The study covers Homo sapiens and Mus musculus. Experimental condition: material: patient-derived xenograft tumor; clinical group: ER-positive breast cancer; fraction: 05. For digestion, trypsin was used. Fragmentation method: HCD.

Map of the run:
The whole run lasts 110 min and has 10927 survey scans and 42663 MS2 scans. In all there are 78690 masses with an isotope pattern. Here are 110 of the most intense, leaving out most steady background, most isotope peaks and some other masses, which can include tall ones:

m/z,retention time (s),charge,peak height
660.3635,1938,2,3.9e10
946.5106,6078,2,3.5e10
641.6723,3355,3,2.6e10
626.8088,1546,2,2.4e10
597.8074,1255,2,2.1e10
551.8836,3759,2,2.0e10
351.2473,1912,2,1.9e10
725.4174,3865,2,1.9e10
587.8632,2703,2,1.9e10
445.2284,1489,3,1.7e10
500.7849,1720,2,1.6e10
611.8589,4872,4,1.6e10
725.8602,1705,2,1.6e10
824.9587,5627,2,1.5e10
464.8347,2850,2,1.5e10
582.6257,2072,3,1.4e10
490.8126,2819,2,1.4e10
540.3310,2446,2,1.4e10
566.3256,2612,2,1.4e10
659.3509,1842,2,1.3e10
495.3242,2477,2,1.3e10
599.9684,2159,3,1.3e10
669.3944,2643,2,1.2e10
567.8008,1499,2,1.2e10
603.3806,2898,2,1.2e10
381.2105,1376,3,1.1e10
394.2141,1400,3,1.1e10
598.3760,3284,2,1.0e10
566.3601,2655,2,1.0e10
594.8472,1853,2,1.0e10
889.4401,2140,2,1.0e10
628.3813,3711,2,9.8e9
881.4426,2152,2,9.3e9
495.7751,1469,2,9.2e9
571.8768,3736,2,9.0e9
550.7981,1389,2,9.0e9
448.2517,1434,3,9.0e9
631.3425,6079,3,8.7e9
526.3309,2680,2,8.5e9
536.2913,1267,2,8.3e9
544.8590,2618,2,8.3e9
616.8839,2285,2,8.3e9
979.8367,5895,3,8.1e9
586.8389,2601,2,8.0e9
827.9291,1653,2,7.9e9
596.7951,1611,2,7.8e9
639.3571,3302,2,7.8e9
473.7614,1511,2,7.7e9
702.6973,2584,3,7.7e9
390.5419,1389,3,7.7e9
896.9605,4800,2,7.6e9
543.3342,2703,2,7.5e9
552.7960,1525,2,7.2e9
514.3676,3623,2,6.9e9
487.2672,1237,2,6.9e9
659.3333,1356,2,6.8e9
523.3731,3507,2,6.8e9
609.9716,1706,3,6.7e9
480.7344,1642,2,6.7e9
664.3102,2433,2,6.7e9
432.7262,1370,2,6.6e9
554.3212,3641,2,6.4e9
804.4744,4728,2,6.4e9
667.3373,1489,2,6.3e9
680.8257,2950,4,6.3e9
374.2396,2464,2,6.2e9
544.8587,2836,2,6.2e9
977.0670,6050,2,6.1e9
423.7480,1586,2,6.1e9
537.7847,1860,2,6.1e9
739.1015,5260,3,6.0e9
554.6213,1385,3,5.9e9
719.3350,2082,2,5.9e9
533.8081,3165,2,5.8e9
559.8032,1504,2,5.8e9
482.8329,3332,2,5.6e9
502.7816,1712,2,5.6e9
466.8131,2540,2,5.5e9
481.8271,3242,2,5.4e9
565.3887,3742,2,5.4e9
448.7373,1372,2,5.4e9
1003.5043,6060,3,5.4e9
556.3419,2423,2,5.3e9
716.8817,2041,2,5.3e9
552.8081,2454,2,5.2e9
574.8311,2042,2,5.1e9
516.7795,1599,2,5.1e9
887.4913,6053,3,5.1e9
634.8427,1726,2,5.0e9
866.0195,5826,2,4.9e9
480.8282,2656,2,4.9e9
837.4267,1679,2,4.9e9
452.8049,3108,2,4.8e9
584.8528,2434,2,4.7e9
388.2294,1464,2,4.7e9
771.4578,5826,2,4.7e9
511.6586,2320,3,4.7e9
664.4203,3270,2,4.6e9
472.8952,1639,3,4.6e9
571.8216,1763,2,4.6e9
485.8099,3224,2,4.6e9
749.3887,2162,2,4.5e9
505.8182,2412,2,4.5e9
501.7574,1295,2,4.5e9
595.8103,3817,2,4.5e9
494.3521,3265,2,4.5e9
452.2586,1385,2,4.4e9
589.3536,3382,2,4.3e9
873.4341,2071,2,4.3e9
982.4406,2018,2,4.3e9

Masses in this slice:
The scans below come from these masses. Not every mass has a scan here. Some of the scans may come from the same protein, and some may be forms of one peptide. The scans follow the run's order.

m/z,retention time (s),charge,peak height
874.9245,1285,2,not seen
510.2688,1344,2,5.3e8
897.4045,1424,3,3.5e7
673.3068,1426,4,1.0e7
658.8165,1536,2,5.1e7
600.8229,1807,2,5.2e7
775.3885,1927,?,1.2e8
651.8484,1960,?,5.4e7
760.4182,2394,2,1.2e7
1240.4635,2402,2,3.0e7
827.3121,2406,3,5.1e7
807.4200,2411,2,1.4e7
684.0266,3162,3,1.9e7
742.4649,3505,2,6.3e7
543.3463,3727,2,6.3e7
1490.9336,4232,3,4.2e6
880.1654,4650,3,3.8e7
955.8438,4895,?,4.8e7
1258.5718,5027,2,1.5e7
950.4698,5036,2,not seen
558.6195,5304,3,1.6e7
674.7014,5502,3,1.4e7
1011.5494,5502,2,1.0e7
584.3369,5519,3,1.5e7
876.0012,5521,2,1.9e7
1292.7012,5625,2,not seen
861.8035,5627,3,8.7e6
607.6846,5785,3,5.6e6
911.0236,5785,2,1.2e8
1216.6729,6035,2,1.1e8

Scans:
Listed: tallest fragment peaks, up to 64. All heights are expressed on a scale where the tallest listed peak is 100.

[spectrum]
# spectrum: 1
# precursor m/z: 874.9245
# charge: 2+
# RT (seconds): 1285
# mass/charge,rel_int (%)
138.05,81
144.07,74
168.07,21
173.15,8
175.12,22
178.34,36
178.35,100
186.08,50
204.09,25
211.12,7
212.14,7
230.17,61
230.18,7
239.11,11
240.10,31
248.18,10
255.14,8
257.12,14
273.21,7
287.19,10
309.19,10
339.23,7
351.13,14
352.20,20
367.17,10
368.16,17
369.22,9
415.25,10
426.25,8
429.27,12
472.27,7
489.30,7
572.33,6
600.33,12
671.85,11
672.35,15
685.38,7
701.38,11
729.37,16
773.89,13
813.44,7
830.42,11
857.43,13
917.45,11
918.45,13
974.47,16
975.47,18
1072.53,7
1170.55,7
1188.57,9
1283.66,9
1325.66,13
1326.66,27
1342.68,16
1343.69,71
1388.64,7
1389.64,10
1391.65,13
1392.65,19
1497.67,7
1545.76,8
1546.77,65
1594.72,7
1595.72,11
Labelled peaks: 138.05 [HexNAc fragment], 144.07 [HexNAc fragment], 168.07 [HexNAc-2H2O], 175.12 [y1], 186.08 [HexNAc-H2O], 204.09 [HexNAc], 230.17 [whole tag], 255.14 [y2-NH3], 287.19 [b1], 352.20 [y3-NH3], 369.22 [y3], 415.25 [b2], 426.25 [y4], 472.27 [b3], 572.33 [a4], 600.33 [b4], 671.85 [Y0++], 672.35 [Y0++ 13C], 701.38 [a5], 729.37 [b5], 830.42 [b6], 917.45 [b7], 974.47 [b8], 975.47 [b8 13C], 1342.68 [Y0], 1545.76 [Y1]
First choice: [TMT6plex]-GQGQETSGPPR, carrying O-linked sugar of composition HexNAc2 (+406.159 Da) at an undetermined site (confidence 90%)
Source protein: Beta-1,4-galactosyltransferase 7 (B4GALT7, Q9UBV7)

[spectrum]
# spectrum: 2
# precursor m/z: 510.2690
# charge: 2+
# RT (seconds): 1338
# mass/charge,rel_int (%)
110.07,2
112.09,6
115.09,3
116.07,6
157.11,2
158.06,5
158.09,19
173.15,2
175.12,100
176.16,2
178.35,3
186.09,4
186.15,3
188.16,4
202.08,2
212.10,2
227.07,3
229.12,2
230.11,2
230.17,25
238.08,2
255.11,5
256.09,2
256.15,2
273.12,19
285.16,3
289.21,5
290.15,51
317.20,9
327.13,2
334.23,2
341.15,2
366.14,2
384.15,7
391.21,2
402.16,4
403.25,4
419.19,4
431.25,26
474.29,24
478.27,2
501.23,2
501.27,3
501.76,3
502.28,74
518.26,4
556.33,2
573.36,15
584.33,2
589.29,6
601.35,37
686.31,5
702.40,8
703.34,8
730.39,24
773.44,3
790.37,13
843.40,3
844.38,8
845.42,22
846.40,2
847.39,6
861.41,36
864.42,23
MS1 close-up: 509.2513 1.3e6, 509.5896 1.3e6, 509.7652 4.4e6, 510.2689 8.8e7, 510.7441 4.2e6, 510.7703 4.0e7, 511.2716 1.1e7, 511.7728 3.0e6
Labelled peaks: 112.09 [imm. R-NH3], 157.11 [y1-H2O], 158.09 [y1-NH3], 175.12 [y1], 186.09 [int NA], 229.12 [int VE], 230.17 [whole tag], 273.12 [y2-NH3], 285.16 [int NAV], 289.21 [a1], 290.15 [y2], 317.20 [b1], 402.16 [y3-NH3], 403.25 [a2], 419.19 [y3], 431.25 [b2], 474.29 [a3], 501.23 [y4-NH3], 501.27 [parent-H2O++], 501.76 [parent-NH3++], 502.28 [b3], 518.26 [y4], 573.36 [a4], 584.33 [b4-NH3], 589.29 [y5], 601.35 [b4], 686.31 [y6-NH3], 702.40 [a5], 703.34 [y6], 730.39 [b5], 845.42 [b6]
First choice: [TMT6plex]-SNAVEDR (confidence 99%)
Source protein: CUGBP Elav-like family member 2 (CELF2, O95319)

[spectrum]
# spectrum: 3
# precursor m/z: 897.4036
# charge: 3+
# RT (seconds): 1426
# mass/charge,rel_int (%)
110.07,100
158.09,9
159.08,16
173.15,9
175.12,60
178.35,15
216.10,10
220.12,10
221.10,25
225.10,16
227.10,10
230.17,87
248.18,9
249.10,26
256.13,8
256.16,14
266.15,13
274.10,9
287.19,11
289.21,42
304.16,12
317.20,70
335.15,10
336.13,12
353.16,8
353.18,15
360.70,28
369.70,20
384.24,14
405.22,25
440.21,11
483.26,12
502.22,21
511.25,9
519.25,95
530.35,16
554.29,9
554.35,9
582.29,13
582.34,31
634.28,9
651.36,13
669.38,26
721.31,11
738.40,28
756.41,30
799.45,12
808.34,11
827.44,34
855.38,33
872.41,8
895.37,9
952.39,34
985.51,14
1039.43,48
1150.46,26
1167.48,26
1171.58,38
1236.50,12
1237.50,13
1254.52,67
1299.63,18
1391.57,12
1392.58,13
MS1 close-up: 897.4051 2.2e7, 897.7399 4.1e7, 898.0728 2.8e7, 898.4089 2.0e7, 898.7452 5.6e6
Labelled peaks: 110.07 [imm. H], 158.09 [y1-NH3], 159.08 [int AS], 175.12 [y1], 216.10 [int SQ], 225.10 [int HS], 230.17 [whole tag], 256.13 [int PAS], 266.15 [int PPA], 274.10 [int SAD], 289.21 [a1], 304.16 [y2], 317.20 [b1], 335.15 [int QHS-H2O], 353.16 [int QHS], 353.18 [int PPAS], 440.21 [int PPASS], 502.22 [y4-NH3], 511.25 [int PPASSA], 519.25 [y4], 554.35 [a4], 582.34 [b4], 634.28 [y5], 651.36 [b5-H2O], 669.38 [b5], 721.31 [y6], 738.40 [b6-H2O], 756.41 [b6], 799.45 [a7], 808.34 [y7], 827.44 [b7], 895.37 [y8], 952.39 [y9], 985.51 [b9], 1039.43 [y10], 1150.46 [y11-NH3], 1167.48 [y11], 1171.58 [b11], 1236.50 [y12-H2O], 1237.50 [y12-H2O 13C], 1254.52 [y12], 1299.63 [b12], 1391.57 [y13], 1392.58 [y13 13C]
First choice: [TMT6plex]-SPPASSAASADQHSQSGSSSDNTER (confidence 99%)
Source protein: YY1-associated factor 2 (YAF2, Q8IY57)

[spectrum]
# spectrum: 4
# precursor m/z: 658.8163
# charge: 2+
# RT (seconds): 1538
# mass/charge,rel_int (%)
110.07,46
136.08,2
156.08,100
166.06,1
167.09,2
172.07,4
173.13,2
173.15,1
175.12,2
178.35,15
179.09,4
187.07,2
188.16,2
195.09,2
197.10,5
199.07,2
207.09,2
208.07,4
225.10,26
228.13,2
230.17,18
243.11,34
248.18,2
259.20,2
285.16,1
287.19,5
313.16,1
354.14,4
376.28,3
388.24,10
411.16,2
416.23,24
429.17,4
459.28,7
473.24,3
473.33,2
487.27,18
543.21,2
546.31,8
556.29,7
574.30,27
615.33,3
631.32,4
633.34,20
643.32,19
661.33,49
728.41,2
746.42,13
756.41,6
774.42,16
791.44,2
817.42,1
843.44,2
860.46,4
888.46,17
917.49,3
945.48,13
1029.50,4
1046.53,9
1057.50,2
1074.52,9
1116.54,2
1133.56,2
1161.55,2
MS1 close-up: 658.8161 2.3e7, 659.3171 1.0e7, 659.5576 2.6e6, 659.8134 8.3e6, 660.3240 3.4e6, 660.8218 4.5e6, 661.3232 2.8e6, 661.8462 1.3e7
Labelled peaks: 110.07 [imm. H], 156.08 [y1], 172.07 [int NG], 187.07 [int GE], 225.10 [y2-H2O], 228.13 [int LN], 230.17 [whole tag], 243.11 [y2], 259.20 [a1], 285.16 [int LNG], 287.19 [b1], 354.14 [y3-H2O], 388.24 [a2], 411.16 [y4-H2O], 416.23 [b2], 429.17 [y4], 459.28 [a3], 487.27 [b3], 543.21 [y5], 546.31 [a4], 556.29 [b4-H2O], 574.30 [b4], 633.34 [a5], 643.32 [b5-H2O], 661.33 [b5], 746.42 [a6], 756.41 [b6-H2O], 774.42 [b6], 860.46 [a7], 888.46 [b7], 917.49 [a8], 945.48 [b8], 1046.53 [a9], 1057.50 [b9-NH3], 1074.52 [b9], 1133.56 [a10], 1161.55 [b10]
First choice: [TMT6plex]-GEASSLNGESH (confidence 99%)
Source protein: YY1-associated factor 2 (YAF2, Q8IY57)

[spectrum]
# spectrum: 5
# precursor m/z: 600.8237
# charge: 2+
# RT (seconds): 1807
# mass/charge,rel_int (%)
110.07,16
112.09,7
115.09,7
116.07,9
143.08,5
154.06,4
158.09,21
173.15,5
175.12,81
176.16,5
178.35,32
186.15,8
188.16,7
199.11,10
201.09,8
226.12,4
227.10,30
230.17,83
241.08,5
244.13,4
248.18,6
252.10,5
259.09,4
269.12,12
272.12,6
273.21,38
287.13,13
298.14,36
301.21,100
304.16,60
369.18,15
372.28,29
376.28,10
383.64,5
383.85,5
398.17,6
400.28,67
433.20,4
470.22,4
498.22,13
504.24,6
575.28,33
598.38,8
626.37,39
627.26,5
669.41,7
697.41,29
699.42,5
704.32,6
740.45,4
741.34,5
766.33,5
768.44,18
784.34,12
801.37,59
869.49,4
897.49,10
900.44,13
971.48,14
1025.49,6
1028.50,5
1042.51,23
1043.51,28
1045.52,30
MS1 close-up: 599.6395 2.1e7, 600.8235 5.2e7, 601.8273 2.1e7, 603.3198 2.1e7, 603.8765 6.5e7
Labelled peaks: 112.09 [imm. R-NH3], 115.09 [int AA-CO], 143.08 [int AA], 158.09 [y1-NH3], 175.12 [y1], 199.11 [int PE-CO], 201.09 [int EA], 227.10 [int PE], 230.17 [whole tag], 241.08 [int EE-H2O], 259.09 [int EE], 272.12 [int EAA], 273.21 [a1], 287.13 [y2-NH3], 298.14 [int PEA], 301.21 [b1], 304.16 [y2], 369.18 [int PEAA], 372.28 [a2], 400.28 [b2], 433.20 [y3], 498.22 [int PEAAE], 504.24 [y4], 575.28 [y5], 598.38 [a4], 626.37 [b4], 627.26 [int PEAAEE], 669.41 [a5], 697.41 [b5], 704.32 [y6], 740.45 [a6], 768.44 [b6], 784.34 [y7-NH3], 801.37 [y7], 869.49 [a7], 897.49 [b7], 900.44 [y8]
First choice: [TMT6plex]-AVPEAAEER (confidence 99%)
Source protein: Eukaryotic translation initiation factor 3 subunit B (EIF3B, P55884)

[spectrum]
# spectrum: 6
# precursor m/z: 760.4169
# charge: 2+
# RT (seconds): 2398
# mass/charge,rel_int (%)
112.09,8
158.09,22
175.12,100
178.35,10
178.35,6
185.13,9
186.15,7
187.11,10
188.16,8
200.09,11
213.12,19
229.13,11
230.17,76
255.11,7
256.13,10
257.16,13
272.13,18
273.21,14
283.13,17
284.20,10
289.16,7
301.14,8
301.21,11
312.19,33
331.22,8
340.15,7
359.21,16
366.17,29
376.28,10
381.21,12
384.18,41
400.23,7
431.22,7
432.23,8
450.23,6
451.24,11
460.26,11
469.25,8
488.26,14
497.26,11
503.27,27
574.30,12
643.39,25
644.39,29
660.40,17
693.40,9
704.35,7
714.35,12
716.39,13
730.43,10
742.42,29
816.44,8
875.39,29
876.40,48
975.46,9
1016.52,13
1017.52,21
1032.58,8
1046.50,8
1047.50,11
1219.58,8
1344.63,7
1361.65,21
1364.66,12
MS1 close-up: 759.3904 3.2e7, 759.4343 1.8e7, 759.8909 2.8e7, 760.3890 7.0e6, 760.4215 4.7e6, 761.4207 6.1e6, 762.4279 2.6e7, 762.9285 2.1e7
Labelled peaks: 230.17 [whole tag], 331.22 [a1], 359.21 [b1], 376.28 [y1], 460.26 [a2], 488.26 [b2], 693.40 [y4], 714.35 [b4], 1032.58 [y7]
First choice: [TMT6plex]-EEPEISTEK[TMT6plex] (confidence 85%); anything else (confidence 15%)
Source protein: Histone acetyltransferase KAT6B (KAT6B, Q8WYB5)
Apparently also in the isolation window: [TMT6plex]-ASDAEGDVAALNR (2+, m/z 759.39): 175.12 [y1], 289.16 [y2], 503.27 [b3], 574.30 [b4], 643.39 [y6], 875.39 [b7]

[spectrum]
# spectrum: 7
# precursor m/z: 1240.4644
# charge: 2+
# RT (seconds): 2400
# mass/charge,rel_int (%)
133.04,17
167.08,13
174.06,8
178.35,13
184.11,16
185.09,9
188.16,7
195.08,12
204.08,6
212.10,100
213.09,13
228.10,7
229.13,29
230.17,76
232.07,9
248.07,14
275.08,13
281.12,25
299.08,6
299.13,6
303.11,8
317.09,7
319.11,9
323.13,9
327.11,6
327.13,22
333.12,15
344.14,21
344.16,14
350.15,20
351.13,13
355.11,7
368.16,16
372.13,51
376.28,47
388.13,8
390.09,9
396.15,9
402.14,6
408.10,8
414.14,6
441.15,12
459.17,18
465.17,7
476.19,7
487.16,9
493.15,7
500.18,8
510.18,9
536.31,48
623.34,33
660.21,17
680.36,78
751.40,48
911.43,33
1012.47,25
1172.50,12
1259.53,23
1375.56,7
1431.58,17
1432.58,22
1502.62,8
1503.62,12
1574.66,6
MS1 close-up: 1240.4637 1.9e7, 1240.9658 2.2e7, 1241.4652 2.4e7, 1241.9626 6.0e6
Labelled peaks: 133.04 [imm. C(cam)], 174.06 [b1], 230.17 [whole tag], 303.11 [int C[Carbamidomethyl]AA], 319.11 [int SC[Carbamidomethyl]A], 327.13 [int DPN], 372.13 [int PNC[Carbamidomethyl]], 376.28 [y1], 390.09 [int C[Carbamidomethyl]SC[Carbamidomethyl]-H2O], 408.10 [int C[Carbamidomethyl]SC[Carbamidomethyl]], 459.17 [int PNC[Carbamidomethyl]S], 487.16 [int DPNC[Carbamidomethyl]], 493.15 [int C[Carbamidomethyl]TC[Carbamidomethyl]A], 500.18 [b4], 536.31 [y2], 623.34 [y3], 660.21 [b5], 680.36 [y4], 751.40 [y5], 911.43 [y6], 1012.47 [y7], 1172.50 [y8], 1259.53 [y9], 1431.58 [y11], 1432.58 [y11 13C], 1502.62 [y12], 1503.62 [y12 13C]
First choice: [Acetyl]-MDPNC[Carbamidomethyl]SC[Carbamidomethyl]AAGDSC[Carbamidomethyl]TC[Carbamidomethyl]AGSC[Carbamidomethyl]K[TMT6plex] (confidence 99%)
Source protein: Metallothionein-2 (MT2A, P02795)

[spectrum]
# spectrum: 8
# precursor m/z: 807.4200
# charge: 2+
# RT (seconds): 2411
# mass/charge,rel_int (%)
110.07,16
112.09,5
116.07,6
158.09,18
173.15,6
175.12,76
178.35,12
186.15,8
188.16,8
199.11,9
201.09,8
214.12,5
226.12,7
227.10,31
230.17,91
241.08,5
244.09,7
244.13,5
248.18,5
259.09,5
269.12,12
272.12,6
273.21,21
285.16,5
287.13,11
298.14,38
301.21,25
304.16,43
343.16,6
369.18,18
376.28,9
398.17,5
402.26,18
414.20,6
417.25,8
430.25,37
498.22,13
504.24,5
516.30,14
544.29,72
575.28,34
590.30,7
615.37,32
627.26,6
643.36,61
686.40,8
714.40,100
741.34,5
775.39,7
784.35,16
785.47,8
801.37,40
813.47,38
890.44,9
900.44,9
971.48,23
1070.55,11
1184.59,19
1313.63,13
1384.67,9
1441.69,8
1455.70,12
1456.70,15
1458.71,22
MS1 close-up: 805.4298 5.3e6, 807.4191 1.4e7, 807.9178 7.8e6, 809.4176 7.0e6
Compared with scan 5, the neutral mass is about 413.19 Da heavier. Shared peaks include scan 5's b1, y1, y2, y4, y5, y7 and y8. Moved by the same mass: scan 5's b2 to 813.47 (b6 here).
Labelled peaks: 112.09 [imm. R-NH3], 158.09 [y1-NH3], 175.12 [y1], 199.11 [int PE-CO], 201.09 [int EA], 214.12 [int NV], 227.10 [int PE], 230.17 [whole tag], 241.08 [int EE-H2O], 244.09 [int EN], 259.09 [int EE], 272.12 [int EAA], 273.21 [a1], 285.16 [int NVA], 287.13 [y2-NH3], 298.14 [int PEA], 301.21 [b1], 304.16 [y2], 343.16 [int ENV], 369.18 [int PEAA], 402.26 [a2], 414.20 [int ENVA], 430.25 [b2], 498.22 [int PEAAE], 504.24 [y4], 516.30 [a3], 544.29 [b3], 575.28 [y5], 615.37 [a4], 627.26 [int PEAAEE], 643.36 [b4], 686.40 [a5], 714.40 [b5], 784.35 [y7-NH3], 785.47 [a6], 801.37 [y7], 813.47 [b6], 900.44 [y8], 971.48 [y9], 1070.55 [y10], 1184.59 [y11], 1313.63 [y12]
First choice: [TMT6plex]-AENVAVPEAAEER (confidence 99%)
Source protein: Eukaryotic translation initiation factor 3 subunit B (EIF3B, P55884)

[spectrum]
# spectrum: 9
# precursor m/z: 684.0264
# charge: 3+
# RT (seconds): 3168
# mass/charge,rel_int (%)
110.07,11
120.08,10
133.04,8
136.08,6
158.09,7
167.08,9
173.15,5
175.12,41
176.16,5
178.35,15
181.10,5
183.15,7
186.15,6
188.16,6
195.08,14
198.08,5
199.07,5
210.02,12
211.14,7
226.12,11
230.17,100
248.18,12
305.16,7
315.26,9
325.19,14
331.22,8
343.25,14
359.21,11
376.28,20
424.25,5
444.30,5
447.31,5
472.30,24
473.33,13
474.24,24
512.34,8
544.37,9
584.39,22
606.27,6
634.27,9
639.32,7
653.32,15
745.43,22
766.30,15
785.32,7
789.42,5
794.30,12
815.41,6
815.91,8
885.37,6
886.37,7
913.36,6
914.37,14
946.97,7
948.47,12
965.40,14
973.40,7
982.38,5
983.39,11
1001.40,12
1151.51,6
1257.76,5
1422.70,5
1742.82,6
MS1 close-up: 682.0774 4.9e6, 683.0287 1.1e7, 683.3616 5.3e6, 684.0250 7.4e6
Labelled peaks: 120.08 [imm. F], 133.04 [imm. C(cam)], 158.09 [y1-NH3], 175.12 [y1], 230.17 [whole tag], 305.16 [y2-NH3], 325.19 [int PLN], 331.22 [a1], 359.21 [b1], 424.25 [int PLNV], 474.24 [b2], 512.34 [int PGK[TMT6plex]], 606.27 [a3], 634.27 [b3], 653.32 [b7++], 745.43 [y6], 766.30 [a4], 794.30 [b4], 815.41 [b10++], 815.91 [b10++ 13C]
First choice: [TMT6plex]-EDC[Carbamidomethyl]C[Carbamidomethyl]PGK[TMT6plex]PLNVFR (confidence 99%)
Source protein: Leucine--tRNA ligase, cytoplasmic (LARS1, Q9P2J5)

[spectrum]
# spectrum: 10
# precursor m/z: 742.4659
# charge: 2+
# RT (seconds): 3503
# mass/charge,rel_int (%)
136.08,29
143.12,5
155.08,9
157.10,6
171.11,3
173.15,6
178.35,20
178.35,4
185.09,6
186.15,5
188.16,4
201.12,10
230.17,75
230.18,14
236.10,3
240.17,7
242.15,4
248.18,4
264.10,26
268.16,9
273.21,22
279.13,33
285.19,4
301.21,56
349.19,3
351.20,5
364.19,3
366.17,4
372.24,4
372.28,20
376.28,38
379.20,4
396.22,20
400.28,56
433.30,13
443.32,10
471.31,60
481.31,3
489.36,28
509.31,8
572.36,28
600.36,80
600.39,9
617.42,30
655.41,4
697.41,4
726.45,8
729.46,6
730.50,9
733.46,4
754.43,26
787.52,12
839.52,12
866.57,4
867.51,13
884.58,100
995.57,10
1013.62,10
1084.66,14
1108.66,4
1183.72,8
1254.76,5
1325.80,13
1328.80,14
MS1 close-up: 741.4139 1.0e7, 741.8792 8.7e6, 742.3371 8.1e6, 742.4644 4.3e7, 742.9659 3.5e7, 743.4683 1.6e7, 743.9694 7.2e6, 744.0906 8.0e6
Labelled peaks: 143.12 [int VA-CO], 155.08 [int PG], 171.11 [int VA], 230.17 [whole tag], 242.15 [int IQ], 268.16 [int PGI], 273.21 [a1], 301.21 [b1], 372.28 [a2], 376.28 [y1], 396.22 [int PGIQ], 400.28 [b2], 443.32 [a3], 471.31 [b3], 489.36 [y2], 509.31 [int PGIQL], 572.36 [a4], 600.36 [b4], 600.39 [y3-NH3], 617.42 [y3], 697.41 [b5], 730.50 [y4], 733.46 [parent-H2O++], 754.43 [b6], 787.52 [y5], 839.52 [a7], 867.51 [b7], 884.58 [y6], 995.57 [b8], 1013.62 [y7], 1084.66 [y8], 1108.66 [b9], 1183.72 [y9]
First choice: [TMT6plex]-AVAEPGIQLK[TMT6plex] (confidence 99%)
Source protein: Thrombospondin-4 (Thbs4, Q9Z1T2, Mus musculus) (or a close relative)

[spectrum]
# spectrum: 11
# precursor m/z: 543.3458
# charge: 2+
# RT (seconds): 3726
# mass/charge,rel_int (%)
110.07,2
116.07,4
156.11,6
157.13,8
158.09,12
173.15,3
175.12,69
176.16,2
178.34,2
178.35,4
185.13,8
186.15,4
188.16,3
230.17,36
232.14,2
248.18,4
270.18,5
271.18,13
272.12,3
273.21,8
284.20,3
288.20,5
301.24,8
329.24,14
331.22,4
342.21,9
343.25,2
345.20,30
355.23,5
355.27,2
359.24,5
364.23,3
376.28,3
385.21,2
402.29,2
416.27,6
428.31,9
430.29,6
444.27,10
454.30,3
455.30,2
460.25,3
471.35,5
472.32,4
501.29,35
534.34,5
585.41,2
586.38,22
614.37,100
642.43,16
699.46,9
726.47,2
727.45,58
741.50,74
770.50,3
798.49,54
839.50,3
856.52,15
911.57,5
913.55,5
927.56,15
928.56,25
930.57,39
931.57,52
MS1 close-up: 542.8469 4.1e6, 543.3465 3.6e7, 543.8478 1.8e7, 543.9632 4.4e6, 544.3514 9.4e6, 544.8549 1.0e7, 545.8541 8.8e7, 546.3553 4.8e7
Labelled peaks: 157.13 [int AL-CO], 158.09 [y1-NH3], 175.12 [y1], 185.13 [int AL], 230.17 [whole tag], 271.18 [y2-NH3], 288.20 [y2], 331.22 [a1], 342.21 [y3-NH3], 359.24 [y3], 455.30 [y4-NH3], 472.32 [y4], 501.29 [b3], 534.34 [parent-H2O++], 585.41 [y5], 586.38 [a4], 614.37 [b4], 699.46 [a5], 727.45 [b5], 770.50 [a6], 798.49 [b6], 911.57 [b7]
First choice: [TMT6plex]-EAALIALR (confidence 98%)
Source protein: ATPase family AAA domain-containing protein 2B (ATAD2B, Q9ULI0) (or a close relative)

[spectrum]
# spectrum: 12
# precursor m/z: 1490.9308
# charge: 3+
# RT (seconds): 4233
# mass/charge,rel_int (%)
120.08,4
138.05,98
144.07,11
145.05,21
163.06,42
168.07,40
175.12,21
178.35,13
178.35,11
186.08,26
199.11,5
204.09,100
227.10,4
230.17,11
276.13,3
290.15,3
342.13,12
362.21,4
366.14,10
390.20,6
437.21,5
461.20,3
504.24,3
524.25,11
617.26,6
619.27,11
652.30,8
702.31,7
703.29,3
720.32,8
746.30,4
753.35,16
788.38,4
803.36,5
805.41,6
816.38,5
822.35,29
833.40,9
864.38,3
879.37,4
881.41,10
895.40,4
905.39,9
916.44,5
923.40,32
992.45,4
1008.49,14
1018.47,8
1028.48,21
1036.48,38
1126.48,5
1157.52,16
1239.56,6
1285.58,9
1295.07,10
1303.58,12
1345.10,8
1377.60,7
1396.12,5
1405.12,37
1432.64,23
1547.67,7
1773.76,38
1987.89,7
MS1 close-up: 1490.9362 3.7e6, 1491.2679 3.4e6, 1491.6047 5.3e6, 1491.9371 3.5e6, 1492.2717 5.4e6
Labelled peaks: -
First choice: unidentified

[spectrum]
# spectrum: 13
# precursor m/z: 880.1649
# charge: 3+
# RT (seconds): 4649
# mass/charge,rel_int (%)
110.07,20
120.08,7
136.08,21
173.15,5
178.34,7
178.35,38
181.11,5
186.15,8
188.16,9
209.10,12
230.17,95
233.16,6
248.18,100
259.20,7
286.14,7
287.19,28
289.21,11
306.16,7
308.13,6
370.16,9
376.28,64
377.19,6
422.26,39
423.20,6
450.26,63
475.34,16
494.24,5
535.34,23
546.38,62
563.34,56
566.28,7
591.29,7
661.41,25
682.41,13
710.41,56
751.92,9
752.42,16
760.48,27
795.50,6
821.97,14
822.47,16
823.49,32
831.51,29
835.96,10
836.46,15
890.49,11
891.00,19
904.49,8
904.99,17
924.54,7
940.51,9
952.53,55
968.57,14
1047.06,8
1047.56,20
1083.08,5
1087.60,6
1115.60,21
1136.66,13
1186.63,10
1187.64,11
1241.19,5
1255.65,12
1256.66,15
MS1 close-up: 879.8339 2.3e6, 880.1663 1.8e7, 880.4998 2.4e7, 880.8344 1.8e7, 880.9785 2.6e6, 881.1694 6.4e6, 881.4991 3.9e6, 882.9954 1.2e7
Labelled peaks: 110.07 [imm. H], 120.08 [imm. F], 136.08 [imm. Y], 230.17 [whole tag], 286.14 [int AVD], 306.16 [int PAH], 376.28 [y1], 377.19 [int PAHA], 423.20 [int HAVD], 475.34 [y2], 546.38 [y3], 591.29 [int PAHAVD], 661.41 [y4], 760.48 [y5], 831.51 [y6], 904.49 [b14++], 968.57 [y7], 1047.06 [b17++], 1047.56 [b17++ 13C], 1136.66 [y9]
First choice: TK[TMT6plex]GYIFLEYASPAHAVDAVK[TMT6plex] (confidence 90%)
Source protein: Eukaryotic translation initiation factor 3 subunit B (EIF3B, P55884)

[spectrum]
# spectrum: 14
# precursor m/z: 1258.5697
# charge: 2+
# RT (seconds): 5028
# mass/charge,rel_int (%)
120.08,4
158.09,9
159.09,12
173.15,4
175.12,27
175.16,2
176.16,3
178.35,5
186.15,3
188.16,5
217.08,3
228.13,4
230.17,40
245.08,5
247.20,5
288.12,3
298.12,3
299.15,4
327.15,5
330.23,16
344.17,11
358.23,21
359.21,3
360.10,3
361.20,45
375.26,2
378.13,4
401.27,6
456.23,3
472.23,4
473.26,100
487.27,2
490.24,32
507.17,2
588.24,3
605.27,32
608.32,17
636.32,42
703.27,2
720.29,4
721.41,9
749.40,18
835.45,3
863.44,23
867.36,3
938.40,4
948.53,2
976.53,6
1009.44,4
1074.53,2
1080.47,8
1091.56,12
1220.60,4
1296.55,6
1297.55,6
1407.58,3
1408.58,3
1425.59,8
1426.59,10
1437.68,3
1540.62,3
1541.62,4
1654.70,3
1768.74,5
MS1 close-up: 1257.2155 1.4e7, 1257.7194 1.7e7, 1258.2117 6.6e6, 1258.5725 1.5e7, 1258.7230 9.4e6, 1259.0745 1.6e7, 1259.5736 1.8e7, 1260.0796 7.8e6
Labelled peaks: 120.08 [imm. F], 158.09 [y1-NH3], 159.09 [imm. W], 175.12 [y1], 217.08 [int ES], 228.13 [int IN], 230.17 [whole tag], 245.08 [int DE], 288.12 [int SEA], 330.23 [a1], 344.17 [y2-NH3], 358.23 [b1], 360.10 [int DDE], 361.20 [y2], 378.13 [int FDD], 456.23 [b2-NH3], 472.23 [y3-H2O], 473.26 [b2], 490.24 [y3], 507.17 [int FDDE], 588.24 [y4-NH3], 605.27 [y4], 608.32 [a3], 636.32 [b3], 703.27 [y5-NH3], 720.29 [y5], 721.41 [a4], 749.40 [b4], 835.45 [a5], 863.44 [b5], 867.36 [y6], 938.40 [y7], 948.53 [a6], 976.53 [b6], 1009.44 [y8], 1074.53 [b7-NH3], 1080.47 [y9], 1091.56 [b7], 1220.60 [b8], 1296.55 [y11], 1297.55 [y11 13C], 1407.58 [y12-H2O], 1408.58 [y12-H2O 13C], 1425.59 [y12], 1426.59 [y12 13C], 1540.62 [y13], 1541.62 [y13 13C]
First choice: [TMT6plex]-QDYINLDESEAAAFDDEWR (confidence 99%)
Source protein: Myeloid leukemia factor 2 (MLF2, Q15773)

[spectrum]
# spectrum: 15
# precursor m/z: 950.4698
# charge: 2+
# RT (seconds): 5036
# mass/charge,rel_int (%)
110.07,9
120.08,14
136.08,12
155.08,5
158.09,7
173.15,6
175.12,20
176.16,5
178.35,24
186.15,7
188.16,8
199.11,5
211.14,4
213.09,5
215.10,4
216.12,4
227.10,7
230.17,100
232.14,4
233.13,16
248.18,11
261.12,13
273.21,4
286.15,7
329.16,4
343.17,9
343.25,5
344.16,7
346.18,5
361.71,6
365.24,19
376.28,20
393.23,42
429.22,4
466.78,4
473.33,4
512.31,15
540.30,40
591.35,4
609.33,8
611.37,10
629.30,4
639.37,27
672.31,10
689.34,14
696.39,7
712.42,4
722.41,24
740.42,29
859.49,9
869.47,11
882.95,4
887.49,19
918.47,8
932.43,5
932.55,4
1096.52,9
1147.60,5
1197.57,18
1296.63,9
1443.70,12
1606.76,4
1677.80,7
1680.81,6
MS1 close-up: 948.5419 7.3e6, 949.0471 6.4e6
Labelled peaks: 120.08 [imm. F], 136.08 [imm. Y], 158.09 [y1-NH3], 175.12 [y1], 230.17 [whole tag], 232.14 [y2], 233.13 [int PY-CO], 261.12 [int PY], 329.16 [y3-NH3], 346.18 [y3], 365.24 [a1], 393.23 [b1], 429.22 [y4-CH4SO], 512.31 [a2], 540.30 [b2], 611.37 [a3], 639.37 [b3], 672.31 [y11-NH3++], 689.34 [y6-CH4SO], 712.42 [a4], 722.41 [b4-H2O], 740.42 [b4], 859.49 [a5], 869.47 [b5-H2O], 887.49 [b5], 918.47 [parent-CH4SO++], 1096.52 [y9-CH4SO], 1147.60 [b7], 1197.57 [y10-CH4SO], 1296.63 [y11-CH4SO], 1443.70 [y12-CH4SO]
First choice: [TMT6plex]-YFVTFPYPYM[Oxidation]NGR (confidence 99%)
Source protein: Leucine--tRNA ligase, cytoplasmic (LARS1, Q9P2J5)

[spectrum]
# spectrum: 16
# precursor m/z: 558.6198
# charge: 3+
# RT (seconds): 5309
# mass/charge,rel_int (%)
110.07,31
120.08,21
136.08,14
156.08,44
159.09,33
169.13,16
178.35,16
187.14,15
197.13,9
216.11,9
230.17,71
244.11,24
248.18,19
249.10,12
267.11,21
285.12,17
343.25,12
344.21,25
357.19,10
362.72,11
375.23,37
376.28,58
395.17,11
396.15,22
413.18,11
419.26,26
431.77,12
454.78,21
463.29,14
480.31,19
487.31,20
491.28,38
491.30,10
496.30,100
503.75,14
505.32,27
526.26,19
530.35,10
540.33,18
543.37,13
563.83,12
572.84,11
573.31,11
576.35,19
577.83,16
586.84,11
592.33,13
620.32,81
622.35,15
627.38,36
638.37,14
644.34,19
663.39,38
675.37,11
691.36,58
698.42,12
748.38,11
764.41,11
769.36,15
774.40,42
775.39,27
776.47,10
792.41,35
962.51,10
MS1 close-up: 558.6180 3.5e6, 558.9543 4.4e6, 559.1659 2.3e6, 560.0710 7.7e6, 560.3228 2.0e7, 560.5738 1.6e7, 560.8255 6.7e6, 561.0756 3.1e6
Labelled peaks: 110.07 [imm. H], 120.08 [imm. F], 156.08 [y1], 159.09 [imm. W], 216.11 [int GW-CO], 230.17 [whole tag], 244.11 [int GW], 267.11 [y2-H2O], 285.12 [y2], 344.21 [b1], 357.19 [int LGW], 395.17 [y3-H2O], 396.15 [y3-NH3], 413.18 [y3], 463.29 [a2], 491.28 [b2], 526.26 [y4], 592.33 [a3], 620.32 [b3], 691.36 [b4], 764.41 [a5], 769.36 [y6], 774.40 [b5-H2O], 775.39 [b5-NH3], 792.41 [b5], 962.51 [b7]
First choice: [TMT6plex]-NFEATLGWLQEH (confidence 99%)
Source protein: Leucine--tRNA ligase, cytoplasmic (LARS1, Q9P2J5)

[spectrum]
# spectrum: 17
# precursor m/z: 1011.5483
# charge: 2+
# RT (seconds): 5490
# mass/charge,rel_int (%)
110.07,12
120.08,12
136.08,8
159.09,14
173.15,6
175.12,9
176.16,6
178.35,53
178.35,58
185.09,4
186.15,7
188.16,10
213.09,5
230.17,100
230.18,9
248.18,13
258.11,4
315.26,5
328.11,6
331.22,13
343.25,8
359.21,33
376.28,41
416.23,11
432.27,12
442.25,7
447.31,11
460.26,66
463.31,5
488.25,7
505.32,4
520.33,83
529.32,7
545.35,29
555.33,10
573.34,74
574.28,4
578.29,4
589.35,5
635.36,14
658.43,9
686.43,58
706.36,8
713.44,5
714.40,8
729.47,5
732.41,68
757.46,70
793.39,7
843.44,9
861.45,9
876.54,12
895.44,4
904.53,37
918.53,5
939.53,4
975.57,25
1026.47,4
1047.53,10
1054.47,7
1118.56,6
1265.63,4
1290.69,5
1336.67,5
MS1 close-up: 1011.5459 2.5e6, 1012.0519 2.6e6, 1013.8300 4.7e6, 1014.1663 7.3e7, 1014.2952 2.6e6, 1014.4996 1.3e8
Labelled peaks: 120.08 [imm. F], 159.09 [imm. W], 185.09 [int PN[Deamidated]-CO], 213.09 [int PN[Deamidated]], 230.17 [whole tag], 331.22 [a1], 359.21 [b1], 376.28 [y1], 432.27 [a2], 442.25 [b2-H2O], 460.26 [b2], 463.31 [y2], 520.33 [y3], 545.35 [a3], 555.33 [b3-H2O], 573.34 [b3], 635.36 [y4], 658.43 [a4], 686.43 [b4], 714.40 [y5-H2O], 729.47 [a5], 732.41 [y5], 757.46 [b5], 843.44 [y6-H2O], 861.45 [y6], 876.54 [a6], 904.53 [b6], 975.57 [b7], 1047.53 [y7], 1118.56 [y8], 1265.63 [y9], 1290.69 [b9], 1336.67 [y10]
First choice: [TMT6plex]-ETIIAFAWEPN[Deamidated]GSK[TMT6plex] (confidence 99%)
Source protein: Eukaryotic translation initiation factor 3 subunit B (EIF3B, P55884)

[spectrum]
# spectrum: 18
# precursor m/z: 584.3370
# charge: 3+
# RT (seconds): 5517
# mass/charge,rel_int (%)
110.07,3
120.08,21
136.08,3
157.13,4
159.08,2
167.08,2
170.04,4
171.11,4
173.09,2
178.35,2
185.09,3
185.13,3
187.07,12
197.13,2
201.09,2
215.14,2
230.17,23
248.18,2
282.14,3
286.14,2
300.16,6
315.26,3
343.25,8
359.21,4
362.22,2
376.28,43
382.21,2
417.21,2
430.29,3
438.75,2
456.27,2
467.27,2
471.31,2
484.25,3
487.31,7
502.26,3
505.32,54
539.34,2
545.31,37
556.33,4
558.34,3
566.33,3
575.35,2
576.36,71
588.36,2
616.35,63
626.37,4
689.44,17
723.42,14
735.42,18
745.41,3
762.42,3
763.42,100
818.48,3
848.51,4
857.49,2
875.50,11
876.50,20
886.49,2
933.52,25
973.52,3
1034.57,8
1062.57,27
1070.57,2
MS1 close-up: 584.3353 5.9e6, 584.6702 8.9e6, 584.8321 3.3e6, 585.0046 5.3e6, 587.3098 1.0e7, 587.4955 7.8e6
Labelled peaks: 120.08 [imm. F], 157.13 [int LA-CO], 159.08 [int DA-CO], 171.11 [int LG], 173.09 [int AE-CO], 185.13 [int LA], 187.07 [int DA], 201.09 [int AE], 230.17 [whole tag], 282.14 [int LGE-H2O], 300.16 [int LGE], 315.26 [a1], 343.25 [b1], 376.28 [y1], 430.29 [b2], 487.31 [y2-H2O], 505.32 [y2], 545.31 [b3], 558.34 [y3-H2O], 576.36 [y3], 588.36 [a4], 616.35 [b4], 689.44 [y4], 735.42 [a5], 745.41 [b5-H2O], 763.42 [b5], 818.48 [y5], 848.51 [a6], 857.49 [y6-H2O], 875.50 [y6], 876.50 [b6], 933.52 [b7], 1034.57 [a8], 1062.57 [b8]
First choice: [TMT6plex]-LSDAFLGELAEK[TMT6plex] (confidence 99%)
Source protein: ATPase family AAA domain-containing protein 2B (ATAD2B, Q9ULI0)

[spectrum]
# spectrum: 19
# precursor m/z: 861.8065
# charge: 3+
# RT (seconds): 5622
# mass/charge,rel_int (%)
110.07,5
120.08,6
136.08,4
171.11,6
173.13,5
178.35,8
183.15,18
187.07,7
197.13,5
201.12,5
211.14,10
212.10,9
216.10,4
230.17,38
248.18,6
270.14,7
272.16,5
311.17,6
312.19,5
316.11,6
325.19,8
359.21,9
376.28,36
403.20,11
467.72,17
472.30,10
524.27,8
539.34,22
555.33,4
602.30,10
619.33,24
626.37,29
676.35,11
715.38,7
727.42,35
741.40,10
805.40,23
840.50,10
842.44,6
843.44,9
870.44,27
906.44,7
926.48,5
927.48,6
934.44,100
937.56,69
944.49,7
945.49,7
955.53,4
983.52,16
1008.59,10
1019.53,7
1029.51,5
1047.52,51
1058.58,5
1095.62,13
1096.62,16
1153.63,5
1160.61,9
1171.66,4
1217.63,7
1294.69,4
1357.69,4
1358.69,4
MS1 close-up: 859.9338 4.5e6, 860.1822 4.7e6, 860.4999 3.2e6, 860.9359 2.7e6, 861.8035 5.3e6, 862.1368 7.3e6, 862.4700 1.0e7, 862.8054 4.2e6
Labelled peaks: 136.08 [imm. Y], 171.11 [int LG], 173.13 [int SL-CO], 183.15 [int PL-CO], 187.07 [int GE], 201.12 [int SL], 211.14 [int PL], 216.10 [int GAS], 230.17 [whole tag], 272.16 [int ASL], 312.19 [int PLT], 316.11 [int GEE], 359.21 [b1], 376.28 [y1], 472.30 [b2], 539.34 [y2], 555.33 [b3-CH4SO], 619.33 [b3], 626.37 [y3], 676.35 [b4], 727.42 [y4], 741.40 [b5-CH4SO], 805.40 [b5], 840.50 [y5], 870.44 [b6-CH4SO], 906.44 [a6], 934.44 [b6], 937.56 [y6], 983.52 [b7-CH4SO], 1008.59 [y7], 1019.53 [a7], 1029.51 [b7-H2O], 1047.52 [b7], 1095.62 [y8], 1096.62 [y8 13C], 1153.63 [b9-CH4SO], 1160.61 [b8], 1217.63 [b9], 1357.69 [b11-H2O], 1358.69 [b11-H2O 13C]
First choice: [TMT6plex]-ELM[Oxidation]GEEILGASLSAPLTSYK[TMT6plex] (confidence 99%)
Source protein: Leucine--tRNA ligase, cytoplasmic (LARS1, Q9P2J5)

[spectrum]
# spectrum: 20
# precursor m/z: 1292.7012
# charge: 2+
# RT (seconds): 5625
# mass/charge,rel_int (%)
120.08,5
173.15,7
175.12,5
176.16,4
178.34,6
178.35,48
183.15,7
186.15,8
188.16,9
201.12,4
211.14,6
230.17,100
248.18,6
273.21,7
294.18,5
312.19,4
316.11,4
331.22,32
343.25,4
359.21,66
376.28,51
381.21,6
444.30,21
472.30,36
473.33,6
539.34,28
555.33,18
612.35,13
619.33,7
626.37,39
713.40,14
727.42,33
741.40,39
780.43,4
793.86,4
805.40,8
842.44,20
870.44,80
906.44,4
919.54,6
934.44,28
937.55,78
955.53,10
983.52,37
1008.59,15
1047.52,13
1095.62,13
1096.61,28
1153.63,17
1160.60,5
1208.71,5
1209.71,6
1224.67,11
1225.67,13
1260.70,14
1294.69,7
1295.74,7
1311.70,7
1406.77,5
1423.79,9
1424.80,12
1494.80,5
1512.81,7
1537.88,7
Labelled peaks: 183.15 [int PL-CO], 201.12 [int SL], 211.14 [int PL], 230.17 [whole tag], 294.18 [int PLT-H2O], 312.19 [int PLT], 316.11 [int GEE], 331.22 [a1], 359.21 [b1], 376.28 [y1], 444.30 [a2], 472.30 [b2], 539.34 [y2], 555.33 [b3-CH4SO], 612.35 [b4-CH4SO], 619.33 [b3], 626.37 [y3], 727.42 [y4], 741.40 [b5-CH4SO], 805.40 [b5], 870.44 [b6-CH4SO], 906.44 [a6], 919.54 [y6-H2O], 934.44 [b6], 937.55 [y6], 983.52 [b7-CH4SO], 1008.59 [y7], 1047.52 [b7], 1095.62 [y8], 1096.61 [b8-CH4SO], 1153.63 [b9-CH4SO], 1160.60 [b8], 1208.71 [y9], 1209.71 [y9 13C], 1224.67 [b10-CH4SO], 1225.67 [b10-CH4SO 13C], 1295.74 [y10], 1311.70 [b11-CH4SO], 1406.77 [y12-NH3], 1423.79 [y12], 1424.80 [y12 13C]
First choice: [TMT6plex]-ELM[Oxidation]GEEILGASLSAPLTSYK[TMT6plex] via the M+1 peak (confidence 99%)
Source protein: Leucine--tRNA ligase, cytoplasmic (LARS1, Q9P2J5)

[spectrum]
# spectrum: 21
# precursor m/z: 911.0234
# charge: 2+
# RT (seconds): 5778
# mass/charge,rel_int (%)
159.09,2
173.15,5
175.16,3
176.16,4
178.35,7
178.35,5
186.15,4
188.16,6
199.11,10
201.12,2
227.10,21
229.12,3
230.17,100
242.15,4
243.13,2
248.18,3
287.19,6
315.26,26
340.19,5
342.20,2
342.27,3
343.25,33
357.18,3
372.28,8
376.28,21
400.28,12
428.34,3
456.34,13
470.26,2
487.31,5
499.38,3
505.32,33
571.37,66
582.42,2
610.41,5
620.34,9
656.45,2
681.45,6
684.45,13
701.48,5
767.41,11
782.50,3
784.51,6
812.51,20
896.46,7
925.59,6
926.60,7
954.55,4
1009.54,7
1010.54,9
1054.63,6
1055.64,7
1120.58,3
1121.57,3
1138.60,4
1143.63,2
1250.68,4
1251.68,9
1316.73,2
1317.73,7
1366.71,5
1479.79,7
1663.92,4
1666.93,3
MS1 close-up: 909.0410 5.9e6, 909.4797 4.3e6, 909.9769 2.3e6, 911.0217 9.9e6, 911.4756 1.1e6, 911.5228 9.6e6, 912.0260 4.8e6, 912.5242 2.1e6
Labelled peaks: 201.12 [int LD-CO], 229.12 [int LD], 230.17 [whole tag], 242.15 [int LQ], 243.13 [int LE], 315.26 [a1], 342.20 [int LDL], 343.25 [b1], 357.18 [int DLQ], 376.28 [y1], 428.34 [a2], 456.34 [b2], 470.26 [int LDLQ], 487.31 [y2-H2O], 505.32 [y2], 571.37 [b3], 620.34 [y3], 656.45 [a4], 684.45 [b4], 767.41 [y4], 784.51 [a5], 812.51 [b5], 896.46 [y5], 925.59 [b6], 926.60 [b6 13C], 1009.54 [y6], 1010.54 [y6 13C], 1054.63 [b7], 1055.64 [b7 13C], 1120.58 [y7-NH3], 1121.57 [y7-NH3 13C], 1250.68 [y8], 1316.73 [b9]
First choice: [TMT6plex]-ILDLQLEFDEK[TMT6plex] (confidence 99%)
Source protein: Leucine--tRNA ligase, cytoplasmic (LARS1, Q9P2J5)

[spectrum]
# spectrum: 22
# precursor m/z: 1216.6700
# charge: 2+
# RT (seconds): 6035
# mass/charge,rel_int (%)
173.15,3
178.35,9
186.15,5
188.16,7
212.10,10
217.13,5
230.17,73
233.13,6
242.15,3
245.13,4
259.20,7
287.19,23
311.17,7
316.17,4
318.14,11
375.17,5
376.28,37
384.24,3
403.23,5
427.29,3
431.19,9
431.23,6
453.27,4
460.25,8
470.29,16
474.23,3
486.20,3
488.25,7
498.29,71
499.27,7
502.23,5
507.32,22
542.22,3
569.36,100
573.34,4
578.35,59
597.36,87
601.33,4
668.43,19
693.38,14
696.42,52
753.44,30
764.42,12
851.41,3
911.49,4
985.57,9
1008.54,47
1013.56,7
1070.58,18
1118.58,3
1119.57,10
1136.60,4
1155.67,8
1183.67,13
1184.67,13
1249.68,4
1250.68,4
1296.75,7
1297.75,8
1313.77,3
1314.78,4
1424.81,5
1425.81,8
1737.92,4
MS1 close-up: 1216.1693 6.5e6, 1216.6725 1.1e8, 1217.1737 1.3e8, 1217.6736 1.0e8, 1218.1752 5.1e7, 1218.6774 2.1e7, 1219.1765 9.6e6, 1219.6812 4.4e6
Labelled peaks: 212.10 [int PN], 217.13 [int PF-CO], 230.17 [whole tag], 242.15 [int LQ], 245.13 [int PF], 259.20 [a1], 287.19 [b1], 311.17 [int PNV], 316.17 [int PFA], 318.14 [int GPY], 375.17 [int GPYG], 376.28 [y1], 384.24 [b2], 431.19 [int PFAD], 431.23 [int PYGL], 470.29 [a3], 498.29 [b3], 502.23 [int PFADA], 507.32 [y2], 569.36 [a4], 578.35 [y3], 597.36 [b4], 668.43 [a5], 693.38 [y4], 696.42 [b5], 753.44 [b6], 764.42 [y5], 911.49 [y6], 985.57 [a8], 1008.54 [y7], 1013.56 [b8], 1070.58 [b9], 1118.58 [y8-H2O], 1119.57 [y8-NH3], 1136.60 [y8], 1155.67 [a10], 1183.67 [b10], 1184.67 [b10 13C], 1249.68 [y9], 1250.68 [y9 13C], 1296.75 [b11], 1297.75 [b11 13C], 1424.81 [b12], 1425.81 [b12 13C]
First choice: [TMT6plex]-GPNVVGPYGLLQPFADAMK[TMT6plex] (confidence 50%); [TMT6plex]-GPNVVGPYGILQPFADAMK[TMT6plex] (confidence 50%)
The I/L forms fit the peaks equally well.
Source protein: NADH-ubiquinone oxidoreductase chain 1 (MT-ND1, P03886)

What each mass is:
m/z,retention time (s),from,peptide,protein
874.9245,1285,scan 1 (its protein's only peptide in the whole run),"[TMT6plex]-GQGQETSGPPR and O-linked sugar of composition HexNAc2 (+406.159 Da), position not fixed by the fragments",B4GALT7 (rests on one peptide)
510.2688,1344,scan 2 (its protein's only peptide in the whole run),[TMT6plex]-SNAVEDR,CELF2 (rests on one peptide)
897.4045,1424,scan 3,[TMT6plex]-SPPASSAASADQHSQSGSSSDNTER,YAF2
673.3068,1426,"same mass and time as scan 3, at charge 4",[TMT6plex]-SPPASSAASADQHSQSGSSSDNTER,YAF2
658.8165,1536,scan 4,[TMT6plex]-GEASSLNGESH,YAF2
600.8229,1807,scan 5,[TMT6plex]-AVPEAAEER,EIF3B
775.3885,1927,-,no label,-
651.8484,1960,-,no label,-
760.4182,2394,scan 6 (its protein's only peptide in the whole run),[TMT6plex]-EEPEISTEK[TMT6plex],KAT6B (rests on one peptide)
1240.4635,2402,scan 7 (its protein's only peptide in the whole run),[Acetyl]-MDPNC[Carbamidomethyl]SC[Carbamidomethyl]AAGDSC[Carbamidomethyl]TC[Carbamidomethyl]AGSC[Carbamidomethyl]K[TMT6plex],MT2A (rests on one peptide)
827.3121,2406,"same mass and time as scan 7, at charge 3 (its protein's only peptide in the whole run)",[Acetyl]-MDPNC[Carbamidomethyl]SC[Carbamidomethyl]AAGDSC[Carbamidomethyl]TC[Carbamidomethyl]AGSC[Carbamidomethyl]K[TMT6plex],MT2A (rests on one peptide)
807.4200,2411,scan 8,[TMT6plex]-AENVAVPEAAEER,EIF3B
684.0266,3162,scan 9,[TMT6plex]-EDC[Carbamidomethyl]C[Carbamidomethyl]PGK[TMT6plex]PLNVFR,LARS1
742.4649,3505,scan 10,[TMT6plex]-AVAEPGIQLK[TMT6plex],Thbs4 (or a close relative)
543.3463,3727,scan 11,[TMT6plex]-EAALIALR,ATAD2B (or a close relative)
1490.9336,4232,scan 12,no label,-
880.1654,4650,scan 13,TK[TMT6plex]GYIFLEYASPAHAVDAVK[TMT6plex],EIF3B
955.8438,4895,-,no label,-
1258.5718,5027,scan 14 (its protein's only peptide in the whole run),[TMT6plex]-QDYINLDESEAAAFDDEWR,MLF2 (rests on one peptide)
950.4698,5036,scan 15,[TMT6plex]-YFVTFPYPYM[Oxidation]NGR,LARS1
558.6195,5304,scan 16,[TMT6plex]-NFEATLGWLQEH,LARS1
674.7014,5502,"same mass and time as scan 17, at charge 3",[TMT6plex]-ETIIAFAWEPN[Deamidated]GSK[TMT6plex],EIF3B
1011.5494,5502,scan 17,[TMT6plex]-ETIIAFAWEPN[Deamidated]GSK[TMT6plex],EIF3B
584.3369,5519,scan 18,[TMT6plex]-LSDAFLGELAEK[TMT6plex],ATAD2B
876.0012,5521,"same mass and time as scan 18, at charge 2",[TMT6plex]-LSDAFLGELAEK[TMT6plex],ATAD2B
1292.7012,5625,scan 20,[TMT6plex]-ELM[Oxidation]GEEILGASLSAPLTSYK[TMT6plex] via the M+1 peak,LARS1
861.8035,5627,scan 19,[TMT6plex]-ELM[Oxidation]GEEILGASLSAPLTSYK[TMT6plex],LARS1
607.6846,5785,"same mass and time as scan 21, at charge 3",[TMT6plex]-ILDLQLEFDEK[TMT6plex],LARS1
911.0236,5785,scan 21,[TMT6plex]-ILDLQLEFDEK[TMT6plex],LARS1
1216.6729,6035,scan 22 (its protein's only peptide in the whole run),[TMT6plex]-GPNVVGPYGLLQPFADAMK[TMT6plex] (I or L uncertain),MT-ND1 (rests on one peptide)

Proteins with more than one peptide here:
- Scans 3 and 4: 2 peptides of YY1-associated factor 2 (YAF2, Q8IY57). These scans cover residues 136-160 and 170-180 of its 180 residues.
- Scans 5, 8, 13 and 17: 4 peptides of Eukaryotic translation initiation factor 3 subunit B (EIF3B, P55884). These scans cover residues 4-16, 229-248 and 563-576 of its 814 residues.
- Scans 9, 15, 16, 19, 20 and 21: 5 peptides of Leucine--tRNA ligase, cytoplasmic (LARS1, Q9P2J5). These scans cover residues 46-58, 351-370, 560-571, 1007-1017 and 1050-1062 of its 1176 residues.
- Scans 11 and 18: 2 peptides of ATPase family AAA domain-containing protein 2B (ATAD2B, Q9ULI0). These scans cover residues 593-604 and 619-626 of its 1458 residues. 1 of the peptides could also come from a close relative.